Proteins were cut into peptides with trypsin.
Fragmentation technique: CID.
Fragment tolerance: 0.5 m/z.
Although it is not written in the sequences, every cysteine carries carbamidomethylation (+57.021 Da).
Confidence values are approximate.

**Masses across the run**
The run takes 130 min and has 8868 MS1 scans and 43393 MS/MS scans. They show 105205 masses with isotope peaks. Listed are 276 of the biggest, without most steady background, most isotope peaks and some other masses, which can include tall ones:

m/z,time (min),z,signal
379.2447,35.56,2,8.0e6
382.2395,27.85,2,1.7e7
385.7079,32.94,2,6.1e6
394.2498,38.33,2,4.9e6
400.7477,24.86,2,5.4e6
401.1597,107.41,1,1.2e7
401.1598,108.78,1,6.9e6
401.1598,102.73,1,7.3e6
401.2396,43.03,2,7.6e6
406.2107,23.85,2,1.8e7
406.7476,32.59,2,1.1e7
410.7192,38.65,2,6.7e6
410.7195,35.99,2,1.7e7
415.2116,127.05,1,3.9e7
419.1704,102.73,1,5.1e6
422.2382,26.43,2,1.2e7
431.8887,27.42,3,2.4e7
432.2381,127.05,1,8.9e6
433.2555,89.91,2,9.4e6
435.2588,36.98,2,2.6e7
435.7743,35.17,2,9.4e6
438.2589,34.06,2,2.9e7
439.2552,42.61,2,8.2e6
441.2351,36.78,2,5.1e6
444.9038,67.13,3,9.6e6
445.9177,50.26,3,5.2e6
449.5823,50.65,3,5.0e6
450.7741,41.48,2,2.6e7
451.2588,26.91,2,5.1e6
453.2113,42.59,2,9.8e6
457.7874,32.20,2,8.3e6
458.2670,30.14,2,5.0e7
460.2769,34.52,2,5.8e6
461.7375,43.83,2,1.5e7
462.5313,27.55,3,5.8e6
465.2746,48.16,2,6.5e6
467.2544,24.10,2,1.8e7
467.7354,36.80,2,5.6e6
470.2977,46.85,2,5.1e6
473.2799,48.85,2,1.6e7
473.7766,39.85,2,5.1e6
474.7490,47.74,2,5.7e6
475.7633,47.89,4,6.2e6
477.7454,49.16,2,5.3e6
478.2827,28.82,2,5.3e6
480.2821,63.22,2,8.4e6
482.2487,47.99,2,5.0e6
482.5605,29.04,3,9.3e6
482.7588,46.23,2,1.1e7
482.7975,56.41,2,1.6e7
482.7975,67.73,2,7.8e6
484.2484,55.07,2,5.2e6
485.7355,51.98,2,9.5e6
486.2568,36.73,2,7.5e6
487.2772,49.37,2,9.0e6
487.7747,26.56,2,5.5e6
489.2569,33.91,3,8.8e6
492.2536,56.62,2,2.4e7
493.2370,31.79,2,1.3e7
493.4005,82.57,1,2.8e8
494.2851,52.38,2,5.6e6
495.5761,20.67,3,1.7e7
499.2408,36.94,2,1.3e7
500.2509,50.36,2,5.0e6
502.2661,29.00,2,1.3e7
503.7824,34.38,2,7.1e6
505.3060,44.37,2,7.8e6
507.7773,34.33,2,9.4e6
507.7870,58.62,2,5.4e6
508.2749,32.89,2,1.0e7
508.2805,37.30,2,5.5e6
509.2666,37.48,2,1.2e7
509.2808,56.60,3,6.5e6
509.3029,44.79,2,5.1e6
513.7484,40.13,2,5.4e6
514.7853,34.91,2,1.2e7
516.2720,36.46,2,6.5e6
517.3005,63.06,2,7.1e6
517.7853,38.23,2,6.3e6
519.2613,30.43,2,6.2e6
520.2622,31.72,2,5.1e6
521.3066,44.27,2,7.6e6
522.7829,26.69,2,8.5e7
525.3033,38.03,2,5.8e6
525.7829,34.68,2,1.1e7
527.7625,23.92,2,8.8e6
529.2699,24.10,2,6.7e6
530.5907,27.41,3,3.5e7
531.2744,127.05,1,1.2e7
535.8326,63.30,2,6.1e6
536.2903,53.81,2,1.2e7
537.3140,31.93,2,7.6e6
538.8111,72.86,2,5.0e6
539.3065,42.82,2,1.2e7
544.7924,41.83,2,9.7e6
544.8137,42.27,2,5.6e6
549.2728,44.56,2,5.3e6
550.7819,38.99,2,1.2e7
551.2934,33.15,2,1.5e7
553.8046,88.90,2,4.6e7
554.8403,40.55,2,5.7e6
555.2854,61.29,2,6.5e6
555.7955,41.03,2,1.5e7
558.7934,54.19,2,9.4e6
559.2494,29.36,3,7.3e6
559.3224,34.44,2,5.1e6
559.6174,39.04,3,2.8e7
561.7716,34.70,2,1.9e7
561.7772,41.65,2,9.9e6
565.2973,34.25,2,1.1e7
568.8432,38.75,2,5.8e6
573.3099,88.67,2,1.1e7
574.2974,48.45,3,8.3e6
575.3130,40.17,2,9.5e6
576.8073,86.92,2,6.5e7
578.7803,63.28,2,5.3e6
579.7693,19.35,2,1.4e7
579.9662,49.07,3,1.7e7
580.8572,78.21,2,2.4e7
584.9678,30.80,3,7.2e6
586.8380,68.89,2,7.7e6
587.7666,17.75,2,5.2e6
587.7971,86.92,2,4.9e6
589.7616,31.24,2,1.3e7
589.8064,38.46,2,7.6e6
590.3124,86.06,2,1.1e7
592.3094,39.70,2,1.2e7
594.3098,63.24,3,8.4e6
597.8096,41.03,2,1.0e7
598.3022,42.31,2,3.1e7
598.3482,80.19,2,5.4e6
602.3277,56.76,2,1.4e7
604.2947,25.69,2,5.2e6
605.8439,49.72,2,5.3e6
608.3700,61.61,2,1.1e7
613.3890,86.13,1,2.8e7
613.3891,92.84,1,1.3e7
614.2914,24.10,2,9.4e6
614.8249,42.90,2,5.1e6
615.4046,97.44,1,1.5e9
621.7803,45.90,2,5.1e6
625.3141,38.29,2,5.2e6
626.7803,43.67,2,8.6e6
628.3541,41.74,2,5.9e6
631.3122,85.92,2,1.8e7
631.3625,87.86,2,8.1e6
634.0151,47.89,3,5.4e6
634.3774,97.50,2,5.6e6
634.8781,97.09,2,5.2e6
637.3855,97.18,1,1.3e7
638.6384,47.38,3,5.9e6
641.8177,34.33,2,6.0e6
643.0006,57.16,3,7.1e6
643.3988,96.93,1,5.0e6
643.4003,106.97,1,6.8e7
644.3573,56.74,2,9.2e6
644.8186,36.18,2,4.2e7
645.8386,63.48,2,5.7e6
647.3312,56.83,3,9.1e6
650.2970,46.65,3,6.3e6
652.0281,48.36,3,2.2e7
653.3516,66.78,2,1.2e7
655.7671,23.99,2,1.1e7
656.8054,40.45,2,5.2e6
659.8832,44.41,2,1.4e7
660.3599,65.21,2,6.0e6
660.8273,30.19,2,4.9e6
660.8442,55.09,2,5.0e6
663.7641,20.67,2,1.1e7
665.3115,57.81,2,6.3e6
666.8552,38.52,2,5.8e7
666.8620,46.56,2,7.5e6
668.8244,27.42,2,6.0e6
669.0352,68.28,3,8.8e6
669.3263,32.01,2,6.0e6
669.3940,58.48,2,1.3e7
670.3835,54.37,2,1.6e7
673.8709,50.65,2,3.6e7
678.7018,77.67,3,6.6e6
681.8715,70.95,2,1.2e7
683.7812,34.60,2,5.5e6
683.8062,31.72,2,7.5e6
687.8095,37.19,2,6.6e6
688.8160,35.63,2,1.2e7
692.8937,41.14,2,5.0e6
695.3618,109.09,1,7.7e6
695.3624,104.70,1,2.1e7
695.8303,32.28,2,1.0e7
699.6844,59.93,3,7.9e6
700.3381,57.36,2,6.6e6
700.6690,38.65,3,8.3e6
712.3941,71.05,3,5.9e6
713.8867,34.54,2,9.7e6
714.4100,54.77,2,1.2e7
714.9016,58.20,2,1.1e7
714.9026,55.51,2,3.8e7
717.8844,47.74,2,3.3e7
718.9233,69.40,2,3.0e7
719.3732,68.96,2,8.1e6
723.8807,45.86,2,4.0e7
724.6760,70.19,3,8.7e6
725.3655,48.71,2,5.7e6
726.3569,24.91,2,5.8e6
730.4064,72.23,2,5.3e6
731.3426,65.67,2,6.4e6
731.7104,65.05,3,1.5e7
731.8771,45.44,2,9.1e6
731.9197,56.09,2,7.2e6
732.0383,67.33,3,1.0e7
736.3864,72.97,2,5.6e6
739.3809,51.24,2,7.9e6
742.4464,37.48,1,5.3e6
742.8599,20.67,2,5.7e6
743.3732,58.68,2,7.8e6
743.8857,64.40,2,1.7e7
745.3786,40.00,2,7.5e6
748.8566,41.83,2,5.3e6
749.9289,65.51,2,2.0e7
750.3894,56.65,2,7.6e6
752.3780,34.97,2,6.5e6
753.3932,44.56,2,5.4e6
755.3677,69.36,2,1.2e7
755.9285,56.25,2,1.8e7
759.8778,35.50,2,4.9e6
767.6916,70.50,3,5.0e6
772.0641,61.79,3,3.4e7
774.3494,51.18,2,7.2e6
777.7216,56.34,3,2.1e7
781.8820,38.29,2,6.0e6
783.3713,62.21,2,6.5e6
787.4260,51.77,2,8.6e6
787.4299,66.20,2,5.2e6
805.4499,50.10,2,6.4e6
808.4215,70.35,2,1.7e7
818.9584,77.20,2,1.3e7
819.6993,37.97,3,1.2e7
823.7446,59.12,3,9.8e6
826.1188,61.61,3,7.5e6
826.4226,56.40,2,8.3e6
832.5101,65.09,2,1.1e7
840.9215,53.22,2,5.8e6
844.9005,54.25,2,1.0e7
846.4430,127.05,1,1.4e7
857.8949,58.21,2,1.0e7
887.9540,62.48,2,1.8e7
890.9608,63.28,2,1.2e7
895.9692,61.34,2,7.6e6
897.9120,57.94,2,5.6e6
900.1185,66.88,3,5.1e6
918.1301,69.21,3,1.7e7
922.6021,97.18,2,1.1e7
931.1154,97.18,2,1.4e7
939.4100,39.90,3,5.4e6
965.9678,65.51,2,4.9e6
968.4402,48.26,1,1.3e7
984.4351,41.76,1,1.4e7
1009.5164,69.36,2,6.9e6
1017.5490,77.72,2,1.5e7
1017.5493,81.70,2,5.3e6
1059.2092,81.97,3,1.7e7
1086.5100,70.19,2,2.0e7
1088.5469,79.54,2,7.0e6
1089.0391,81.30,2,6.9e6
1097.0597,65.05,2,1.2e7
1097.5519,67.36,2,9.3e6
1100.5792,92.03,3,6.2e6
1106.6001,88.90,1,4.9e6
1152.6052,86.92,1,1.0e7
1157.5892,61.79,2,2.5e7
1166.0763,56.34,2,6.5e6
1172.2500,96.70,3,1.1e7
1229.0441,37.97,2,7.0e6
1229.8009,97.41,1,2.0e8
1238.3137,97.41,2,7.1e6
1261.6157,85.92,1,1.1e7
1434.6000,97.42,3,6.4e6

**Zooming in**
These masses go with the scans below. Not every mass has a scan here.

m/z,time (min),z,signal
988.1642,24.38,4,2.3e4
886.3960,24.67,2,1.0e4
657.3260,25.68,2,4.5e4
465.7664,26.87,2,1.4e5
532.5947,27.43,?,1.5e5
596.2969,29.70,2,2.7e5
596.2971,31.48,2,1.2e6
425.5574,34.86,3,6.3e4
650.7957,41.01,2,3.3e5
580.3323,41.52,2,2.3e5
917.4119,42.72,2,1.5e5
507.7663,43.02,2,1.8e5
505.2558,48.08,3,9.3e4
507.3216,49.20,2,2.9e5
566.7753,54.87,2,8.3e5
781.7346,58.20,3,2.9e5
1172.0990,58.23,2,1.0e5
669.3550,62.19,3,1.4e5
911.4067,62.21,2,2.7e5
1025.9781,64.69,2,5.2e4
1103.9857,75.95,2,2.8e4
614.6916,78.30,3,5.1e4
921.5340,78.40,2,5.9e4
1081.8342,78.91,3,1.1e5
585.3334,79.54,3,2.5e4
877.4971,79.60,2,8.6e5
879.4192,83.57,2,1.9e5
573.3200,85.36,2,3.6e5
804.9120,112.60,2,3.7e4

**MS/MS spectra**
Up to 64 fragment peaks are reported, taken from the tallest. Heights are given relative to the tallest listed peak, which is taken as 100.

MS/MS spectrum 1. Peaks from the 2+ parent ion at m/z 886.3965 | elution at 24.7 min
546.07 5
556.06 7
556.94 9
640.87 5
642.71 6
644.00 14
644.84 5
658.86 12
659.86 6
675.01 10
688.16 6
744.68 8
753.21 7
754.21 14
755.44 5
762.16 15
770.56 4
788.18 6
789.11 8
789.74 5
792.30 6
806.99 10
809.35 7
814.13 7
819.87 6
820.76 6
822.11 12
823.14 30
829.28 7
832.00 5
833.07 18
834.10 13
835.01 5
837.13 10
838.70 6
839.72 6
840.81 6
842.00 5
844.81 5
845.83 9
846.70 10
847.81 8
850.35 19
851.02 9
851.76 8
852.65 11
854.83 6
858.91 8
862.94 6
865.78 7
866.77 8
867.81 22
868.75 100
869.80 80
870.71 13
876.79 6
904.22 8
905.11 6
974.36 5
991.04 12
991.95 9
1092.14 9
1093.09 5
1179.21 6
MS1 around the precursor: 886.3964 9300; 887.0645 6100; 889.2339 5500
Top candidate: STSESTSTSAASEVDGGAK (near certain)
Fragment matches:
546.07: y6+
675.01: y7+
762.16: y8+
833.07: y9+
904.22: y10+
991.04: y11+
1092.14: y12+
1179.21: y13+
991.95: y11+ isotope
1093.09: y12+ isotope

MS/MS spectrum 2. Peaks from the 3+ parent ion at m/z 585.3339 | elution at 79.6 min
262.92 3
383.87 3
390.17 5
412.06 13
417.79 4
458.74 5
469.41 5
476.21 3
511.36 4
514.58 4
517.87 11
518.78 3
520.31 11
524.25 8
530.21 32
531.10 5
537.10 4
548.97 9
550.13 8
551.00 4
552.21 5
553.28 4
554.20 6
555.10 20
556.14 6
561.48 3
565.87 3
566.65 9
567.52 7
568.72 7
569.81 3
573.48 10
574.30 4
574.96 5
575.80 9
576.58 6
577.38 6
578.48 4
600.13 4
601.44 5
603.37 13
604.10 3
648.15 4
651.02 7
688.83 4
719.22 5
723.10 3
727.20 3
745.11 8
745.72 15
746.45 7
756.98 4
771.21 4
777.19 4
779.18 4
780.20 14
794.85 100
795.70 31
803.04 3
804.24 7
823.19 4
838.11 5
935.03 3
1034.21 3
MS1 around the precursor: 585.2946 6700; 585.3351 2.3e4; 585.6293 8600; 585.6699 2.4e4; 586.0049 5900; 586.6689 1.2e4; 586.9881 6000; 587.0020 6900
Top candidate: VIATGLPASPGAAVGQVVF (very likely)
Fragment matches:
555.10: b6+
603.37: b14++
745.72: b17++
794.85: b18++
556.14: b6+ isotope

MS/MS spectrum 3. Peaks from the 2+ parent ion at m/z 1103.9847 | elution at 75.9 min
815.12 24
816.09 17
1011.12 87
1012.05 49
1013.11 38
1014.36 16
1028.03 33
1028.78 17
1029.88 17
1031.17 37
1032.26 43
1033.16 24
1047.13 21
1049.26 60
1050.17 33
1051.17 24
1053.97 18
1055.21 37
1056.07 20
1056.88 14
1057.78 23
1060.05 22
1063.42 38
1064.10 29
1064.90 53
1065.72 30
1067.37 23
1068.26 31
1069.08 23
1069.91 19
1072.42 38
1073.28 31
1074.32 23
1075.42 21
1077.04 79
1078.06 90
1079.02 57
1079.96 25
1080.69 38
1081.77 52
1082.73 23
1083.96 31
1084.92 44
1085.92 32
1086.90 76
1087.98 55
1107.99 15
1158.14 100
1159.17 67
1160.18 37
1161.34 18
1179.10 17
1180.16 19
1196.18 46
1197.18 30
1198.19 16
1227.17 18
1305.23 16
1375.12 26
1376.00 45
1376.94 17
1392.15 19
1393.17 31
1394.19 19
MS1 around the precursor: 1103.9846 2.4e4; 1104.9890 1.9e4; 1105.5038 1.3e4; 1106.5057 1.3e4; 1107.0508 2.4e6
Top candidate: not identified

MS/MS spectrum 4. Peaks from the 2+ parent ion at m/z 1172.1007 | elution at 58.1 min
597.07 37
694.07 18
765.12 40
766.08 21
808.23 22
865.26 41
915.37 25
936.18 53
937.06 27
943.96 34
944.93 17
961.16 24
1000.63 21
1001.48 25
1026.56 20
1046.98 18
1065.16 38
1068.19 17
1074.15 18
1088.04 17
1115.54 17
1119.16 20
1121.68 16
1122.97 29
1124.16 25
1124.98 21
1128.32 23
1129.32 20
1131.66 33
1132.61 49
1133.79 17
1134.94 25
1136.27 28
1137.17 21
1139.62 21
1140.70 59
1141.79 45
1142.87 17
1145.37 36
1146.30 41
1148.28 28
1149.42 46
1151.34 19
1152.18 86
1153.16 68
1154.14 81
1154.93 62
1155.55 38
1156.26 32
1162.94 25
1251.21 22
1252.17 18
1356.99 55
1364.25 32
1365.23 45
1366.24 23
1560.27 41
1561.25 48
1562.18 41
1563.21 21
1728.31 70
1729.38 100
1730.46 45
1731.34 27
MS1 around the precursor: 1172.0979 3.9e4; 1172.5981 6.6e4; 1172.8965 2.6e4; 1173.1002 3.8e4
Top candidate: ITELGTPAPVLVSEGANTM[Oxidation]DVGR (near certain)
Fragment matches:
694.07: y6+
808.23: y7+
936.18: y9+
1065.16: y10+
1152.18: y11+
1251.21: y12+
1364.25: y13+
1560.27: y15+
915.37: y18++
943.96: y19++
1000.63: y20++
1115.54: y22++
597.07: b6-H2O+
765.12: b8-H2O+
961.16: b10-H2O+
1162.94: precursor-H2O++
766.08: b8-H2O+ isotope
937.06: y9+ isotope
1153.16: y11+ isotope
1252.17: y12+ isotope
1561.25: y15+ isotope

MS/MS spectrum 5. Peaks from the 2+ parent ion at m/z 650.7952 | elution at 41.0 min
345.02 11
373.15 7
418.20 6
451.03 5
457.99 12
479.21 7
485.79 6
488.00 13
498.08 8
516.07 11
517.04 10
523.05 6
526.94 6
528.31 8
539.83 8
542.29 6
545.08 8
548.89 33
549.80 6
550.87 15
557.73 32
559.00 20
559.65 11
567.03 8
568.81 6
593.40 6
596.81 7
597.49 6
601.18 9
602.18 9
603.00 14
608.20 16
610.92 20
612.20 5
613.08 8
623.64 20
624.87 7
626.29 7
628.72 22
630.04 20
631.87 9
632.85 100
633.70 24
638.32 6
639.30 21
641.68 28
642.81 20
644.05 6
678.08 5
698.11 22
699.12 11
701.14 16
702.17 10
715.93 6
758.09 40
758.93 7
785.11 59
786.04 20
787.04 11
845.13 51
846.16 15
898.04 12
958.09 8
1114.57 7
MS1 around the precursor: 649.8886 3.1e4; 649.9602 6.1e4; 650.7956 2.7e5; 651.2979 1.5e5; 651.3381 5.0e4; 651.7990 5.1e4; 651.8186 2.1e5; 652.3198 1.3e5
Top candidate: VSTDLSSCFER (very likely)
Fragment matches:
451.03: y3+
610.92: y4+
698.11: y5+
785.11: y6+
898.04: y7+
557.73: y9++
601.18: y10++
516.07: b5+
603.00: b6+
641.68: precursor-H2O++
699.12: y5+ isotope
786.04: y6+ isotope

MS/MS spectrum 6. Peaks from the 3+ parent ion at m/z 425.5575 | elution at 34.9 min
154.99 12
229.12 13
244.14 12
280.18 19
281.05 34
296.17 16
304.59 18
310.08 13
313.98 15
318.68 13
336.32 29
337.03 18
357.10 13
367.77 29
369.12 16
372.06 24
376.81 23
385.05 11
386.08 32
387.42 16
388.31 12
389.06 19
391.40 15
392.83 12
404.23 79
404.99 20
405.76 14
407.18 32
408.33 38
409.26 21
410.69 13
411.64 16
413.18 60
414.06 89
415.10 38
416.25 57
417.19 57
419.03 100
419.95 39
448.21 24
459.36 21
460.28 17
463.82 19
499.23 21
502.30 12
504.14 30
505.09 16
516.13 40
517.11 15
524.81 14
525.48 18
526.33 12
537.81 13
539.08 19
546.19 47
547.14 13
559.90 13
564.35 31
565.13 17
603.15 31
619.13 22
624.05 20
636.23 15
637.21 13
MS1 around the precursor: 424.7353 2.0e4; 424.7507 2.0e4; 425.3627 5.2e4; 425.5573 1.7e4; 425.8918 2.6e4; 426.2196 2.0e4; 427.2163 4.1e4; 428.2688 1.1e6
Top candidate: SHSGVGM[Oxidation]VFLPK (very likely)
Fragment matches:
244.14: y2+
357.10: y3+
504.14: y4+
603.15: y5+
404.23: y7++
369.12: b4+
386.08: b8++
516.13: b10++

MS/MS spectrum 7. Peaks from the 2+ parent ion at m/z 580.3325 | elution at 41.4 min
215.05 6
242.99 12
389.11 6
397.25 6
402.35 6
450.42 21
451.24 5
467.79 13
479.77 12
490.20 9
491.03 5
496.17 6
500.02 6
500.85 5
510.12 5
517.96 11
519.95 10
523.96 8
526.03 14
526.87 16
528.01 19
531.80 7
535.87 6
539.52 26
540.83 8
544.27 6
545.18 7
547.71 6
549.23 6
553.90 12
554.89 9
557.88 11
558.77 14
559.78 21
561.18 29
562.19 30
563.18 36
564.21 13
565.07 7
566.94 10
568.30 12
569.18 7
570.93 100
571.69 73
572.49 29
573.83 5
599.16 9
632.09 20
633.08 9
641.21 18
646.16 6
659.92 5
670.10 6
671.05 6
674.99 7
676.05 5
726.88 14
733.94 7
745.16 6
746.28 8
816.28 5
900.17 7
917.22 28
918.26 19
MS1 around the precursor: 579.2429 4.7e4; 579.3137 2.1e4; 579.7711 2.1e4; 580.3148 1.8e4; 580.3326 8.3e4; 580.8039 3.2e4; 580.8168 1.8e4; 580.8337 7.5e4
Top candidate: LETALAATEIK (near certain)
Fragment matches:
389.11: y3+
490.20: y4+
561.18: y5+
632.09: y6+
745.16: y7+
816.28: y8+
917.22: y9+
242.99: b2+
528.01: b5+
599.16: b6+
670.10: b7+
510.12: b5-H2O+
215.05: a2+
570.93: precursor-H2O++
633.08: y6+ isotope
918.26: y9+ isotope

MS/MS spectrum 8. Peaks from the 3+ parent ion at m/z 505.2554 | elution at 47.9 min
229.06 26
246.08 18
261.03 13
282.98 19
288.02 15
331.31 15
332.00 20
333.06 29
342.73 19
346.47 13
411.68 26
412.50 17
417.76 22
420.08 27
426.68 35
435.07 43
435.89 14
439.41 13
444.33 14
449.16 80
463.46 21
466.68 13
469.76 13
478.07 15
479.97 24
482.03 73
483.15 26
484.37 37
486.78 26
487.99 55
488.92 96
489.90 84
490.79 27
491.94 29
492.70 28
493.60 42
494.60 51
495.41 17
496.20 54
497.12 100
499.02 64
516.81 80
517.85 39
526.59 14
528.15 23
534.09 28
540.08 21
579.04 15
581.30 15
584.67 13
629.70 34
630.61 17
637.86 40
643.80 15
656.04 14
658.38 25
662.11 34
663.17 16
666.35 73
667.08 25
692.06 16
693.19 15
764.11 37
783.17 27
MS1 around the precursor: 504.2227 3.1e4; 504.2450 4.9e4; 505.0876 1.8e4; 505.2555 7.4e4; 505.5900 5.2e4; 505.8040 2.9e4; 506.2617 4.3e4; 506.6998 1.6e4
Top candidate: GPTPEPLCQVM[Oxidation]LR (very likely); or PGTPEPLCQVM[Oxidation]LR (long shot)
Fragment matches under the best match:
288.02: y2+
435.07: y3+
534.09: y4+
662.11: y5+
411.68: y6++
516.81: y8++
581.30: y9++
629.70: y10++
482.03: b5+
579.04: b6+
692.06: b7+
346.47: b7++
426.68: b8++
540.08: b10++
435.89: y3+ isotope
483.15: b5+ isotope
663.17: y5+ isotope

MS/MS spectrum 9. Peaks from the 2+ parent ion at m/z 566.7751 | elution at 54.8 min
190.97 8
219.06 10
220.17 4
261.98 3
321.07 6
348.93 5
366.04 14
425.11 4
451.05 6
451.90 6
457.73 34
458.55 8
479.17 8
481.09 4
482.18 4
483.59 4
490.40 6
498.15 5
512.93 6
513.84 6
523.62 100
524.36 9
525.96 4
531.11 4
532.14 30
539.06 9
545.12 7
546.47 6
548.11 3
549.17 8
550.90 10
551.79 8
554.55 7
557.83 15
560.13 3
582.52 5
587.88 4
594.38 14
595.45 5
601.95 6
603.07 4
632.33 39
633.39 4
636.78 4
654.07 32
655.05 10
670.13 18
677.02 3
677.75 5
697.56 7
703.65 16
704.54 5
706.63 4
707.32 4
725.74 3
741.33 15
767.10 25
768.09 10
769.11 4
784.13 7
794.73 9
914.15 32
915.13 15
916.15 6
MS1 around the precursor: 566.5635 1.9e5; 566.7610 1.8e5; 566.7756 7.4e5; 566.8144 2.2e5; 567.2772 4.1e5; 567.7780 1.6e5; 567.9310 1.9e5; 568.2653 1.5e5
Top candidate: FAFLDNYSR (near certain)
Fragment matches:
261.98: y2+
425.11: y3+
539.06: y4+
654.07: y5+
767.10: y6+
914.15: y7+
457.73: y7++
219.06: b2+
366.04: b3+
479.17: b4+
190.97: a2+
557.83: precursor-H2O++
655.05: y5+ isotope
768.09: y6+ isotope
915.13: y7+ isotope

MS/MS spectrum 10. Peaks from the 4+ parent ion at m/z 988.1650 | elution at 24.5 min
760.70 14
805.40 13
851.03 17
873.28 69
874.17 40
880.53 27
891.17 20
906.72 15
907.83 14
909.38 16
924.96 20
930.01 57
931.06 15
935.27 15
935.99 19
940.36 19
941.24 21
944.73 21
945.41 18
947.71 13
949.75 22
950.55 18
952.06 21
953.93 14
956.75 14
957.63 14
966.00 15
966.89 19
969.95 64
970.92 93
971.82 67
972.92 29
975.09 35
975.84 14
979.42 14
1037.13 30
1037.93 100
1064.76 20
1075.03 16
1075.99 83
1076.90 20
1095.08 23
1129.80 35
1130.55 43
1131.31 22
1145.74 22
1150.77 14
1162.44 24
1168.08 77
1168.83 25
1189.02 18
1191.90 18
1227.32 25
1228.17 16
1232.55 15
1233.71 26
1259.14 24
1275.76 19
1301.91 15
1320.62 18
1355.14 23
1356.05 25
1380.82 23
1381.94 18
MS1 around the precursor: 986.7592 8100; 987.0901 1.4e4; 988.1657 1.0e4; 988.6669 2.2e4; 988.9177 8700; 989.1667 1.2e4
Top candidate: SSSDANYNQGGSGSSSSSTDGSAIGQQQDHPHQQEEER (near certain)
Fragment matches:
1095.08: y19++
1145.74: y20++
1189.02: y21++
1232.55: y22++
1075.99: y31+++
930.01: b20-H2O++ or y15++
1130.55: y32+++ or b34+++

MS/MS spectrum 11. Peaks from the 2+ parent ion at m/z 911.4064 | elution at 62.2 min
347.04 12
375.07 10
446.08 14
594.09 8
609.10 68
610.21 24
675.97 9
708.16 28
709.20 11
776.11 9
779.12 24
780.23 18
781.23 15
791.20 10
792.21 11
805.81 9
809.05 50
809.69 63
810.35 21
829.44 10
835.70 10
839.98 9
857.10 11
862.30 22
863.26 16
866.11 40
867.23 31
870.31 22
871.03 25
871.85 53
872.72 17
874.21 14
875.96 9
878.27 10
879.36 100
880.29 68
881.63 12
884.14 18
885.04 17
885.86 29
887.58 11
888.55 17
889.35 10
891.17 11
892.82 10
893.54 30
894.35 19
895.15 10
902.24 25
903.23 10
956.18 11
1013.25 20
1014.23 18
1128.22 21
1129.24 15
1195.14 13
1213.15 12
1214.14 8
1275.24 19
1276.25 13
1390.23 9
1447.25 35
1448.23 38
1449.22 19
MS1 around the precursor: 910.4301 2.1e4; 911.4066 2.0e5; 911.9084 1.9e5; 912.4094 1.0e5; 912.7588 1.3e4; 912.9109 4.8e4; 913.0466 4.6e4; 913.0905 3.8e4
Top candidate: GM[Oxidation]GLGDM[Oxidation]DFSAVYEAVK (near certain)
Fragment matches:
446.08: y4+
609.10: y5+
708.16: y6+
779.12: y7+
866.11: y8+
1013.25: y9+
1128.22: y10+
1275.24: y11+
1390.23: y12+
1447.25: y13+
809.69: y15++
375.07: b4+
809.05: b8+
956.18: b9+
1213.15: b12+
675.97: b7-H2O+
1195.14: b12-H2O+
347.04: a4+
902.24: precursor-H2O++
610.21: y5+ isotope
709.20: y6+ isotope
1129.24: y10+ isotope
1214.14: b12+ isotope
1276.25: y11+ isotope
1448.23: y13+ isotope

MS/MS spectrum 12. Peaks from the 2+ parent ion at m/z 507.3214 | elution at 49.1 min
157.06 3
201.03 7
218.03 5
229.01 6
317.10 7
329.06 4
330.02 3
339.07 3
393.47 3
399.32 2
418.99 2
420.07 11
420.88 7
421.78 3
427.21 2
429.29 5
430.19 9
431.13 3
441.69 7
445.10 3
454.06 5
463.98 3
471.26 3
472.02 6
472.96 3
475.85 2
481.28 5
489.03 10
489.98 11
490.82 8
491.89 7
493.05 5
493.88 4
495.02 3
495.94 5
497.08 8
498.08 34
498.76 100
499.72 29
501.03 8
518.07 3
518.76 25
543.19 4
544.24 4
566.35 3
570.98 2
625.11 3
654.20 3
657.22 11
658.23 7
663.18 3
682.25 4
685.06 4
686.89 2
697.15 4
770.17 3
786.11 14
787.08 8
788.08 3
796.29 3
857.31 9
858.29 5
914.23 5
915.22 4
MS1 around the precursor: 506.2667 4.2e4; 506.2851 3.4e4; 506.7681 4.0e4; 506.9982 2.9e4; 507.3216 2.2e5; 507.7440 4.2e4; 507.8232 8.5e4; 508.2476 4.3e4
Top candidate: VGSLNLLVAK (near certain)
Fragment matches:
218.03: y2+
317.10: y3+
430.19: y4+
543.19: y5+
657.22: y6+
857.31: y8+
157.06: b2+
471.26: b5+
201.03: y2-NH3+
420.07: y8-H2O++
339.07: b4-H2O+
454.06: b5-NH3+
498.76: precursor-H2O++
431.13: y4+ isotope
858.29: y8+ isotope

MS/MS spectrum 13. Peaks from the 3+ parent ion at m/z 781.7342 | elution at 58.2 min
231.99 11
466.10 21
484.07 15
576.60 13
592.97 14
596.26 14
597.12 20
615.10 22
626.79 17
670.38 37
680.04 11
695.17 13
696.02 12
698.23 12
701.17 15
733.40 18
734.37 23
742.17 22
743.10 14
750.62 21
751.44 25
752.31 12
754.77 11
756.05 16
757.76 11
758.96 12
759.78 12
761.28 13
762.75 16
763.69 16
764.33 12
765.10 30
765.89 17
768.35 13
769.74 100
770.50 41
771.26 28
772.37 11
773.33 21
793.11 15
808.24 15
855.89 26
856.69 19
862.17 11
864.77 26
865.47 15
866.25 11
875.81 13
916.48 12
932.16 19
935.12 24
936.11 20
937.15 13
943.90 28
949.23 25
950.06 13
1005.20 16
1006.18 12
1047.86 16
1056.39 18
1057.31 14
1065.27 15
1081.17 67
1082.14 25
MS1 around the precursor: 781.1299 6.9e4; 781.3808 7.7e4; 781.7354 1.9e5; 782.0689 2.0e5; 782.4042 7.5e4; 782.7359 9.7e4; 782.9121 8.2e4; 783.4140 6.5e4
Top candidate: ITELGTPAPVLVSEGANTM[Oxidation]DVGR (very likely)
Fragment matches:
231.99: y2+
808.24: y7+
943.90: y19++
596.26: b12++
768.35: b16++
1065.27: y21++ or y10+

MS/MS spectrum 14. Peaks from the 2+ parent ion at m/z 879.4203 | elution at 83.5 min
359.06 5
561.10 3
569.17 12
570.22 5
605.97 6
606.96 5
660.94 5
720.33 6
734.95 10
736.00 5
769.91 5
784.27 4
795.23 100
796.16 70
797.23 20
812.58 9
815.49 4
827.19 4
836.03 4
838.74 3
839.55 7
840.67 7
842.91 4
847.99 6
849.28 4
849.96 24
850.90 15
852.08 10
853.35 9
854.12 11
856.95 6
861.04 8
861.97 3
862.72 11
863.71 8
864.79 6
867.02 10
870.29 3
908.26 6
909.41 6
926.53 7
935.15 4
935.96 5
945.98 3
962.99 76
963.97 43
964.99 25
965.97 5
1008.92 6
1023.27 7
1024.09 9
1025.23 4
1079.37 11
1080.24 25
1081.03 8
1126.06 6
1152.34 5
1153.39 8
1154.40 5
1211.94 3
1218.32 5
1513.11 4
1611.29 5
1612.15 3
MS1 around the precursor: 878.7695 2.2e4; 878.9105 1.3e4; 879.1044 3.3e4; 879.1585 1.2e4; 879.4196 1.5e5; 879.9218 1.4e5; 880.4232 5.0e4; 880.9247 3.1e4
Top candidate: [Acetyl]-M[Oxidation]DDWEDIPEPLLVK (near certain)
Fragment matches:
359.06: y3+
569.17: y5+
795.23: y7+
908.26: y8+
1023.27: y9+
1152.34: y10+
605.97: b4+
734.95: b5+
849.96: b6+
962.99: b7+
1611.29: b13+
935.15: a7+
870.29: precursor-H2O++
570.22: y5+ isotope
736.00: b5+ isotope
850.90: b6+ isotope
963.97: b7+ isotope
1612.15: b13+ isotope

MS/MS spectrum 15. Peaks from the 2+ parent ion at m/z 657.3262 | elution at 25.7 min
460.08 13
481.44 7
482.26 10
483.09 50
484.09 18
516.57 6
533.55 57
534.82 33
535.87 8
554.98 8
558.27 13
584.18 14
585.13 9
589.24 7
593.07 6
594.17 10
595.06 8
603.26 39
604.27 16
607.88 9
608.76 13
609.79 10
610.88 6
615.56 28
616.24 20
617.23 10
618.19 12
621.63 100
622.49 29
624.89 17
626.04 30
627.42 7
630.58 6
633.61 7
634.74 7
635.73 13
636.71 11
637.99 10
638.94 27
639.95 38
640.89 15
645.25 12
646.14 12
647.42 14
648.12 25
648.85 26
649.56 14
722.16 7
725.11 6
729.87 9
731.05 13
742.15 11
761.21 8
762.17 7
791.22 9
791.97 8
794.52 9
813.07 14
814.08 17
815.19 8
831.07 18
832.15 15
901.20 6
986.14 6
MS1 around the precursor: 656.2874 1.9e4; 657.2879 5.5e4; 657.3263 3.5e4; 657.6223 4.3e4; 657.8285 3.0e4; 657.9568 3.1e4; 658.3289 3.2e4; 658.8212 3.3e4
Top candidate: GTDINASATPPGGR (very likely)
Fragment matches:
483.09: y5+
584.18: y6+
742.15: y8+
831.07: b9+
725.11: y8-NH3+
554.98: b6-NH3+
814.08: b9-NH3+
813.07: y9+ or b9-H2O+
648.12: precursor-H2O++
815.19: b9-NH3+ isotope

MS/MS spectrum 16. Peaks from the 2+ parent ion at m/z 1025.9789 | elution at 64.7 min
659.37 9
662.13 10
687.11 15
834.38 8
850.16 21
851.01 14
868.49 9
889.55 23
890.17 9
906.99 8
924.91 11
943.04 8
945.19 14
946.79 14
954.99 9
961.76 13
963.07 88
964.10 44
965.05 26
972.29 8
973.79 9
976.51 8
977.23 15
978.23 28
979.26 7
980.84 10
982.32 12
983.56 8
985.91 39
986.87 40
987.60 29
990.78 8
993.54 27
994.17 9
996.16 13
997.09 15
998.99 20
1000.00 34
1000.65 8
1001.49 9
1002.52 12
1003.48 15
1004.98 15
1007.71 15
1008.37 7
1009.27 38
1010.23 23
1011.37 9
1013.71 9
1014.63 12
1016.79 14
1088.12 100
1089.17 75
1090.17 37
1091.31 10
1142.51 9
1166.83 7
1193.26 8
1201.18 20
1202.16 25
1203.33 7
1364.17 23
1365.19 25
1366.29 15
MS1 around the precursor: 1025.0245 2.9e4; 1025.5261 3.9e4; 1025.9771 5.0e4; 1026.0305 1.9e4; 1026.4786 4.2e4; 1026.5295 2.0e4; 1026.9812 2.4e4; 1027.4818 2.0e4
Top candidate: GEEEEIYLPDTIDVADSR (very likely)
Fragment matches:
662.13: y6+
1088.12: y10+
1201.18: y11+
1364.17: y12+
997.09: y17++
687.11: b6+
850.16: b7+
963.07: b8+
945.19: b8-H2O+
1016.79: precursor-H2O++
851.01: b7+ isotope
964.10: b8+ isotope
1089.17: y10+ isotope
1365.19: y12+ isotope

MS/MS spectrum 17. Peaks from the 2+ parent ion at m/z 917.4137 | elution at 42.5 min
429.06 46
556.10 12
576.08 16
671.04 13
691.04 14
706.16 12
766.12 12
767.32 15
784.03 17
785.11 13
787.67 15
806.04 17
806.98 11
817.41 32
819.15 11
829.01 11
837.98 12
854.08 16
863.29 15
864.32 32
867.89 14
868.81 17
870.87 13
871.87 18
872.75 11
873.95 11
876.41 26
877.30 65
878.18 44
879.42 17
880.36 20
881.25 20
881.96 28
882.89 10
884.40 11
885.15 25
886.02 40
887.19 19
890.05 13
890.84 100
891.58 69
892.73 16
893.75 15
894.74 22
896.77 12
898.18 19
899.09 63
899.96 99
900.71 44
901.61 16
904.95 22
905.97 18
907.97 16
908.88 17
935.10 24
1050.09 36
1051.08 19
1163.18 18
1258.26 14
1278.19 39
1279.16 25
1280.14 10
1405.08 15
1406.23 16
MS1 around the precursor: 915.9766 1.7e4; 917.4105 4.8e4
Top candidate: SLNQLDLDEDDM[Oxidation]PQGK (near certain)
Fragment matches:
429.06: y4+
576.08: y5+
691.04: y6+
806.04: y7+
935.10: y8+
1050.09: y9+
1163.18: y10+
1278.19: y11+
817.41: y14++
556.10: b5+
671.04: b6+
784.03: b7+
899.09: b8+
1258.26: b11+
766.12: b7-H2O+
881.25: b8-H2O+
806.98: y7+ isotope
1051.08: y9+ isotope
1279.16: y11+ isotope

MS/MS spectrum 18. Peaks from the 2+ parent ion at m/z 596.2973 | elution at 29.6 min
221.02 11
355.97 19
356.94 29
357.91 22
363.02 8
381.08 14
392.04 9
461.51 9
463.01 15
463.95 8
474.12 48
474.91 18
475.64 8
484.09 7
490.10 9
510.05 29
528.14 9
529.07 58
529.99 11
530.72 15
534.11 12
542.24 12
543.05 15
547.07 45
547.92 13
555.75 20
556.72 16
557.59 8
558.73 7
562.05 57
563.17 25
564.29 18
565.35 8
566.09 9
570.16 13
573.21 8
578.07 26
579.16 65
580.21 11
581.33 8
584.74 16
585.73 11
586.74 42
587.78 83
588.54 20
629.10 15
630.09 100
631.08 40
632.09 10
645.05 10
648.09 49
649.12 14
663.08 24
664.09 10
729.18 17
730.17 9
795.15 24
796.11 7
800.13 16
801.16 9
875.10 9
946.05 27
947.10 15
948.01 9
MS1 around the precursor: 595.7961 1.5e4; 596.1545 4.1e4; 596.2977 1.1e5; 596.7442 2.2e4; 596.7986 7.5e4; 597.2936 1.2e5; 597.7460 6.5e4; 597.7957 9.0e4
Top candidate: MIM[Oxidation]AVTPEQR (near certain)
Fragment matches:
529.07: y4+
630.09: y5+
729.18: y6+
800.13: y7+
474.12: y8++
530.72: y9++
392.04: b3+
463.01: b4+
562.05: b5+
663.08: b6+
645.05: b6-H2O+
534.11: a5+
529.99: y4+ isotope
563.17: b5+ isotope
631.08: y5+ isotope
664.09: b6+ isotope
730.17: y6+ isotope
801.16: y7+ isotope

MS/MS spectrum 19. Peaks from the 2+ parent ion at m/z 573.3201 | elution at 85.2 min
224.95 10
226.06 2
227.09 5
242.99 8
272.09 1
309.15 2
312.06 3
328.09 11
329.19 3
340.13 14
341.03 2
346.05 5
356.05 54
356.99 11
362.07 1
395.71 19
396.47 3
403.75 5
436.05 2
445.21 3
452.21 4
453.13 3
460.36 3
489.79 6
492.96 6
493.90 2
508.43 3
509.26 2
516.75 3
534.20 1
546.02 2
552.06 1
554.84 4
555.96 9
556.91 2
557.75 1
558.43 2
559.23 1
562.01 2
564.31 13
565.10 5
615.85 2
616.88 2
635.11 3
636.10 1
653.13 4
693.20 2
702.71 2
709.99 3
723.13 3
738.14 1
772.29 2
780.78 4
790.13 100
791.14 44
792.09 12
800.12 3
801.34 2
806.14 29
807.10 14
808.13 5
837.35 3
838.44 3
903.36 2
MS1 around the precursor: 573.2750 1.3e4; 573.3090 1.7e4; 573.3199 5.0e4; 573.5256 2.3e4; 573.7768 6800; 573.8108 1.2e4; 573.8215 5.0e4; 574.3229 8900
Top candidate: NKLPGAEAAFK (near certain)
Fragment matches:
790.13: y8+
395.71: y8++
452.21: y9++
242.99: b2+
356.05: b3+
224.95: b2-H2O+
328.09: a3+
564.31: precursor-H2O++
356.99: b3+ isotope
791.14: y8+ isotope

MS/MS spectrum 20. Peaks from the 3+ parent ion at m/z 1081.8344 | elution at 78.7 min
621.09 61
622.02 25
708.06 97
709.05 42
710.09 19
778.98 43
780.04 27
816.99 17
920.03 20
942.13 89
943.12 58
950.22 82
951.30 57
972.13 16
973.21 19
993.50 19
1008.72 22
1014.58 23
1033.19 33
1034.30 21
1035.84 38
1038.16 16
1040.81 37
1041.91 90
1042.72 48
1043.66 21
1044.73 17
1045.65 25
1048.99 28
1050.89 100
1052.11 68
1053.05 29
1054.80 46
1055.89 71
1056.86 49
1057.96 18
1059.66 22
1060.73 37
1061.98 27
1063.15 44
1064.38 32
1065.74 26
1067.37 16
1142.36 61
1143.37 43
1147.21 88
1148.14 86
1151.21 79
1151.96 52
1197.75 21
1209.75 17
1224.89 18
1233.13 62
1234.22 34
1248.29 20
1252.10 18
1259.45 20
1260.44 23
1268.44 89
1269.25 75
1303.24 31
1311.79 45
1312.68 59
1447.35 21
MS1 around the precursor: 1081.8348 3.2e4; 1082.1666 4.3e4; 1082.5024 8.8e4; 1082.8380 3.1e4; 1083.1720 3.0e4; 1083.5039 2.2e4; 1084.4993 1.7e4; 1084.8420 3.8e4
Top candidate: LLFLHVQVPDEDGFNDM[Oxidation]DSIYASPDDFK (very likely)
Fragment matches:
621.09: y5+
708.06: y6+
778.98: y7+
942.13: y8+
1142.36: y10+
816.99: y14++
1147.21: y20++
950.22: b8+
1151.21: b20++
1233.13: b21++
1268.44: b22++
1311.79: b23++
1259.45: b22-H2O++
1038.16: y9-NH3+ or y27-H2O+++
622.02: y5+ isotope
709.05: y6+ isotope
780.04: y7+ isotope
943.12: y8+ isotope
951.30: b8+ isotope
1143.37: y10+ isotope

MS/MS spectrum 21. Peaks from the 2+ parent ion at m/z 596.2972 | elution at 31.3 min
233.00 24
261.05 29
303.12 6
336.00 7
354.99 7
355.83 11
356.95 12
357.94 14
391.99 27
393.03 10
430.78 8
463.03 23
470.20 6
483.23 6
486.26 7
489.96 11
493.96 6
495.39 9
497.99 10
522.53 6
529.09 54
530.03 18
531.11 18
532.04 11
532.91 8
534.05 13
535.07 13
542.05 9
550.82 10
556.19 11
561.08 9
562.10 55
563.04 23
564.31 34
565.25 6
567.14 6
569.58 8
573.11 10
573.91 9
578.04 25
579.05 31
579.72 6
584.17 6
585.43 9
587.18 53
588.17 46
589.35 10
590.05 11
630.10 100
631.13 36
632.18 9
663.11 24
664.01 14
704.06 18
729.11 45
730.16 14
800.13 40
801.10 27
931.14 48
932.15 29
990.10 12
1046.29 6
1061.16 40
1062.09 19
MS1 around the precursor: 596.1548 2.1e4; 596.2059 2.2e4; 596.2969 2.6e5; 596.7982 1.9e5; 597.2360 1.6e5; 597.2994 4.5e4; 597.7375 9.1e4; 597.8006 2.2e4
Same precursor as scan 18, but 2 min later. A modification may sit on another residue here, which would move the fragments between the two sites. The peaks in common include scan 18's b3+, b4+, b5+, b6+, y4+, y5+, y6+ and y7+.
Top candidate: M[Oxidation]IMAVTPEQR (near certain)
Fragment matches:
303.12: y2+
529.09: y4+
630.10: y5+
729.11: y6+
800.13: y7+
931.14: y8+
522.53: y9++
261.05: b2+
391.99: b3+
463.03: b4+
562.10: b5+
663.11: b6+
233.00: a2+
587.18: precursor-H2O++
530.03: y4+ isotope
563.04: b5+ isotope
631.13: y5+ isotope
730.16: y6+ isotope
801.10: y7+ isotope
932.15: y8+ isotope

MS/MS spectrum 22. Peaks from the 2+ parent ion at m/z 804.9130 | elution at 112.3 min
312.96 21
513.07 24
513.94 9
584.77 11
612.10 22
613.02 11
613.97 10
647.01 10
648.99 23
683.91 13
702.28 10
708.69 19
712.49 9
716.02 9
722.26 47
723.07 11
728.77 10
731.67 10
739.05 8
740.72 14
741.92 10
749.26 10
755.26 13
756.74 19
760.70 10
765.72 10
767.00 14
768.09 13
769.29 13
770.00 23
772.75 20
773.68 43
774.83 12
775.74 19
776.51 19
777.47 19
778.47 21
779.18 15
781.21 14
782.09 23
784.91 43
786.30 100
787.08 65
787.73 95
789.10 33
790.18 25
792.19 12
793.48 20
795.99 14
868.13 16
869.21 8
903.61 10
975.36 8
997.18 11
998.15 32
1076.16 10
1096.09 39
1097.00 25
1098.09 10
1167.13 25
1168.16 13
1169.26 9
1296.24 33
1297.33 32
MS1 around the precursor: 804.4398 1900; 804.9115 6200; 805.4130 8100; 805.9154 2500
Top candidate: AALIADEIAEVAEFF (toss-up)
Fragment matches:
312.96: y2+
513.07: y4+
612.10: y5+
868.13: b9+
997.18: b10+
779.18: b8-H2O+
795.99: precursor-H2O++
513.94: y4+ isotope
613.02: y5+ isotope
869.21: b9+ isotope

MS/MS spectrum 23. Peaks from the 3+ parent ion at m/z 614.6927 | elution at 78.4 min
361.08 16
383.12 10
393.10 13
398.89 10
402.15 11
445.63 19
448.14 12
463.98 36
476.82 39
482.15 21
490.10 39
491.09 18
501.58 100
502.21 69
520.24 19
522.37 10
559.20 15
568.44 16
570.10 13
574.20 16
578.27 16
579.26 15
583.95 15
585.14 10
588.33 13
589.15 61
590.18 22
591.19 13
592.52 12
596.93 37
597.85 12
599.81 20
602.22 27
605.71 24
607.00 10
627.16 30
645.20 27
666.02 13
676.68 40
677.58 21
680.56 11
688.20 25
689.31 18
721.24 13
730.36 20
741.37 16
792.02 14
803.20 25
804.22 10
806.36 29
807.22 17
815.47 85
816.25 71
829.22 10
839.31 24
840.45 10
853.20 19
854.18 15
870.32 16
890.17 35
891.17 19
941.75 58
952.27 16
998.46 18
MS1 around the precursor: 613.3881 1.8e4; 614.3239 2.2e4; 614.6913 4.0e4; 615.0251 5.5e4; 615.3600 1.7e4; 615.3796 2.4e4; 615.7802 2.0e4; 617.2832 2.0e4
Top candidate: VIGIVSGVAGVSDVVETLK (near certain)
Fragment matches:
361.08: y3+
490.10: y4+
589.15: y5+
688.20: y6+
803.20: y7+
890.17: y8+
559.20: y11++
730.36: y15++
815.47: y17++
383.12: b4+
482.15: b5+
476.82: b11++
520.24: b12++
627.16: b14++
676.68: b15++
741.37: b16++
792.02: b17++
590.18: y5+ isotope
804.22: y7+ isotope
891.17: y8+ isotope

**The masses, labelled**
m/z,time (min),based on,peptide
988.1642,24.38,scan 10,SSSDANYNQGGSGSSSSSTDGSAIGQQQDHPHQQEEER
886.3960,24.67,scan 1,STSESTSTSAASEVDGGAK
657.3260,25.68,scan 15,GTDINASATPPGGR
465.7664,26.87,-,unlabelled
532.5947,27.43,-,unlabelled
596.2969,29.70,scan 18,MIM[Oxidation]AVTPEQR
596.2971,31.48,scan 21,M[Oxidation]IMAVTPEQR
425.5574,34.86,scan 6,SHSGVGM[Oxidation]VFLPK
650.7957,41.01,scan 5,VSTDLSSCFER
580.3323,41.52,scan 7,LETALAATEIK
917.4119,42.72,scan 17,SLNQLDLDEDDM[Oxidation]PQGK
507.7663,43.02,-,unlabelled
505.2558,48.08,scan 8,GPTPEPLCQVM[Oxidation]LR
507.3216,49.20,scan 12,VGSLNLLVAK
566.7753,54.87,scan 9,FAFLDNYSR
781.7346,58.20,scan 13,ITELGTPAPVLVSEGANTM[Oxidation]DVGR
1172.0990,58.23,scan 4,ITELGTPAPVLVSEGANTM[Oxidation]DVGR
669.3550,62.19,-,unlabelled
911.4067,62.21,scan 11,GM[Oxidation]GLGDM[Oxidation]DFSAVYEAVK
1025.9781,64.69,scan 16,GEEEEIYLPDTIDVADSR
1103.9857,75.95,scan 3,unlabelled
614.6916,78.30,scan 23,VIGIVSGVAGVSDVVETLK
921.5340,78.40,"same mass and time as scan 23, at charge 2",VIGIVSGVAGVSDVVETLK
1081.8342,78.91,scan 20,LLFLHVQVPDEDGFNDM[Oxidation]DSIYASPDDFK
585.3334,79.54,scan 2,VIATGLPASPGAAVGQVVF
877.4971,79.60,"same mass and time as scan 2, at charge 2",VIATGLPASPGAAVGQVVF
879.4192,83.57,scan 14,[Acetyl]-M[Oxidation]DDWEDIPEPLLVK
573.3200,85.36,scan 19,NKLPGAEAAFK
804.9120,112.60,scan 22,AALIADEIAEVAEFF (uncertain)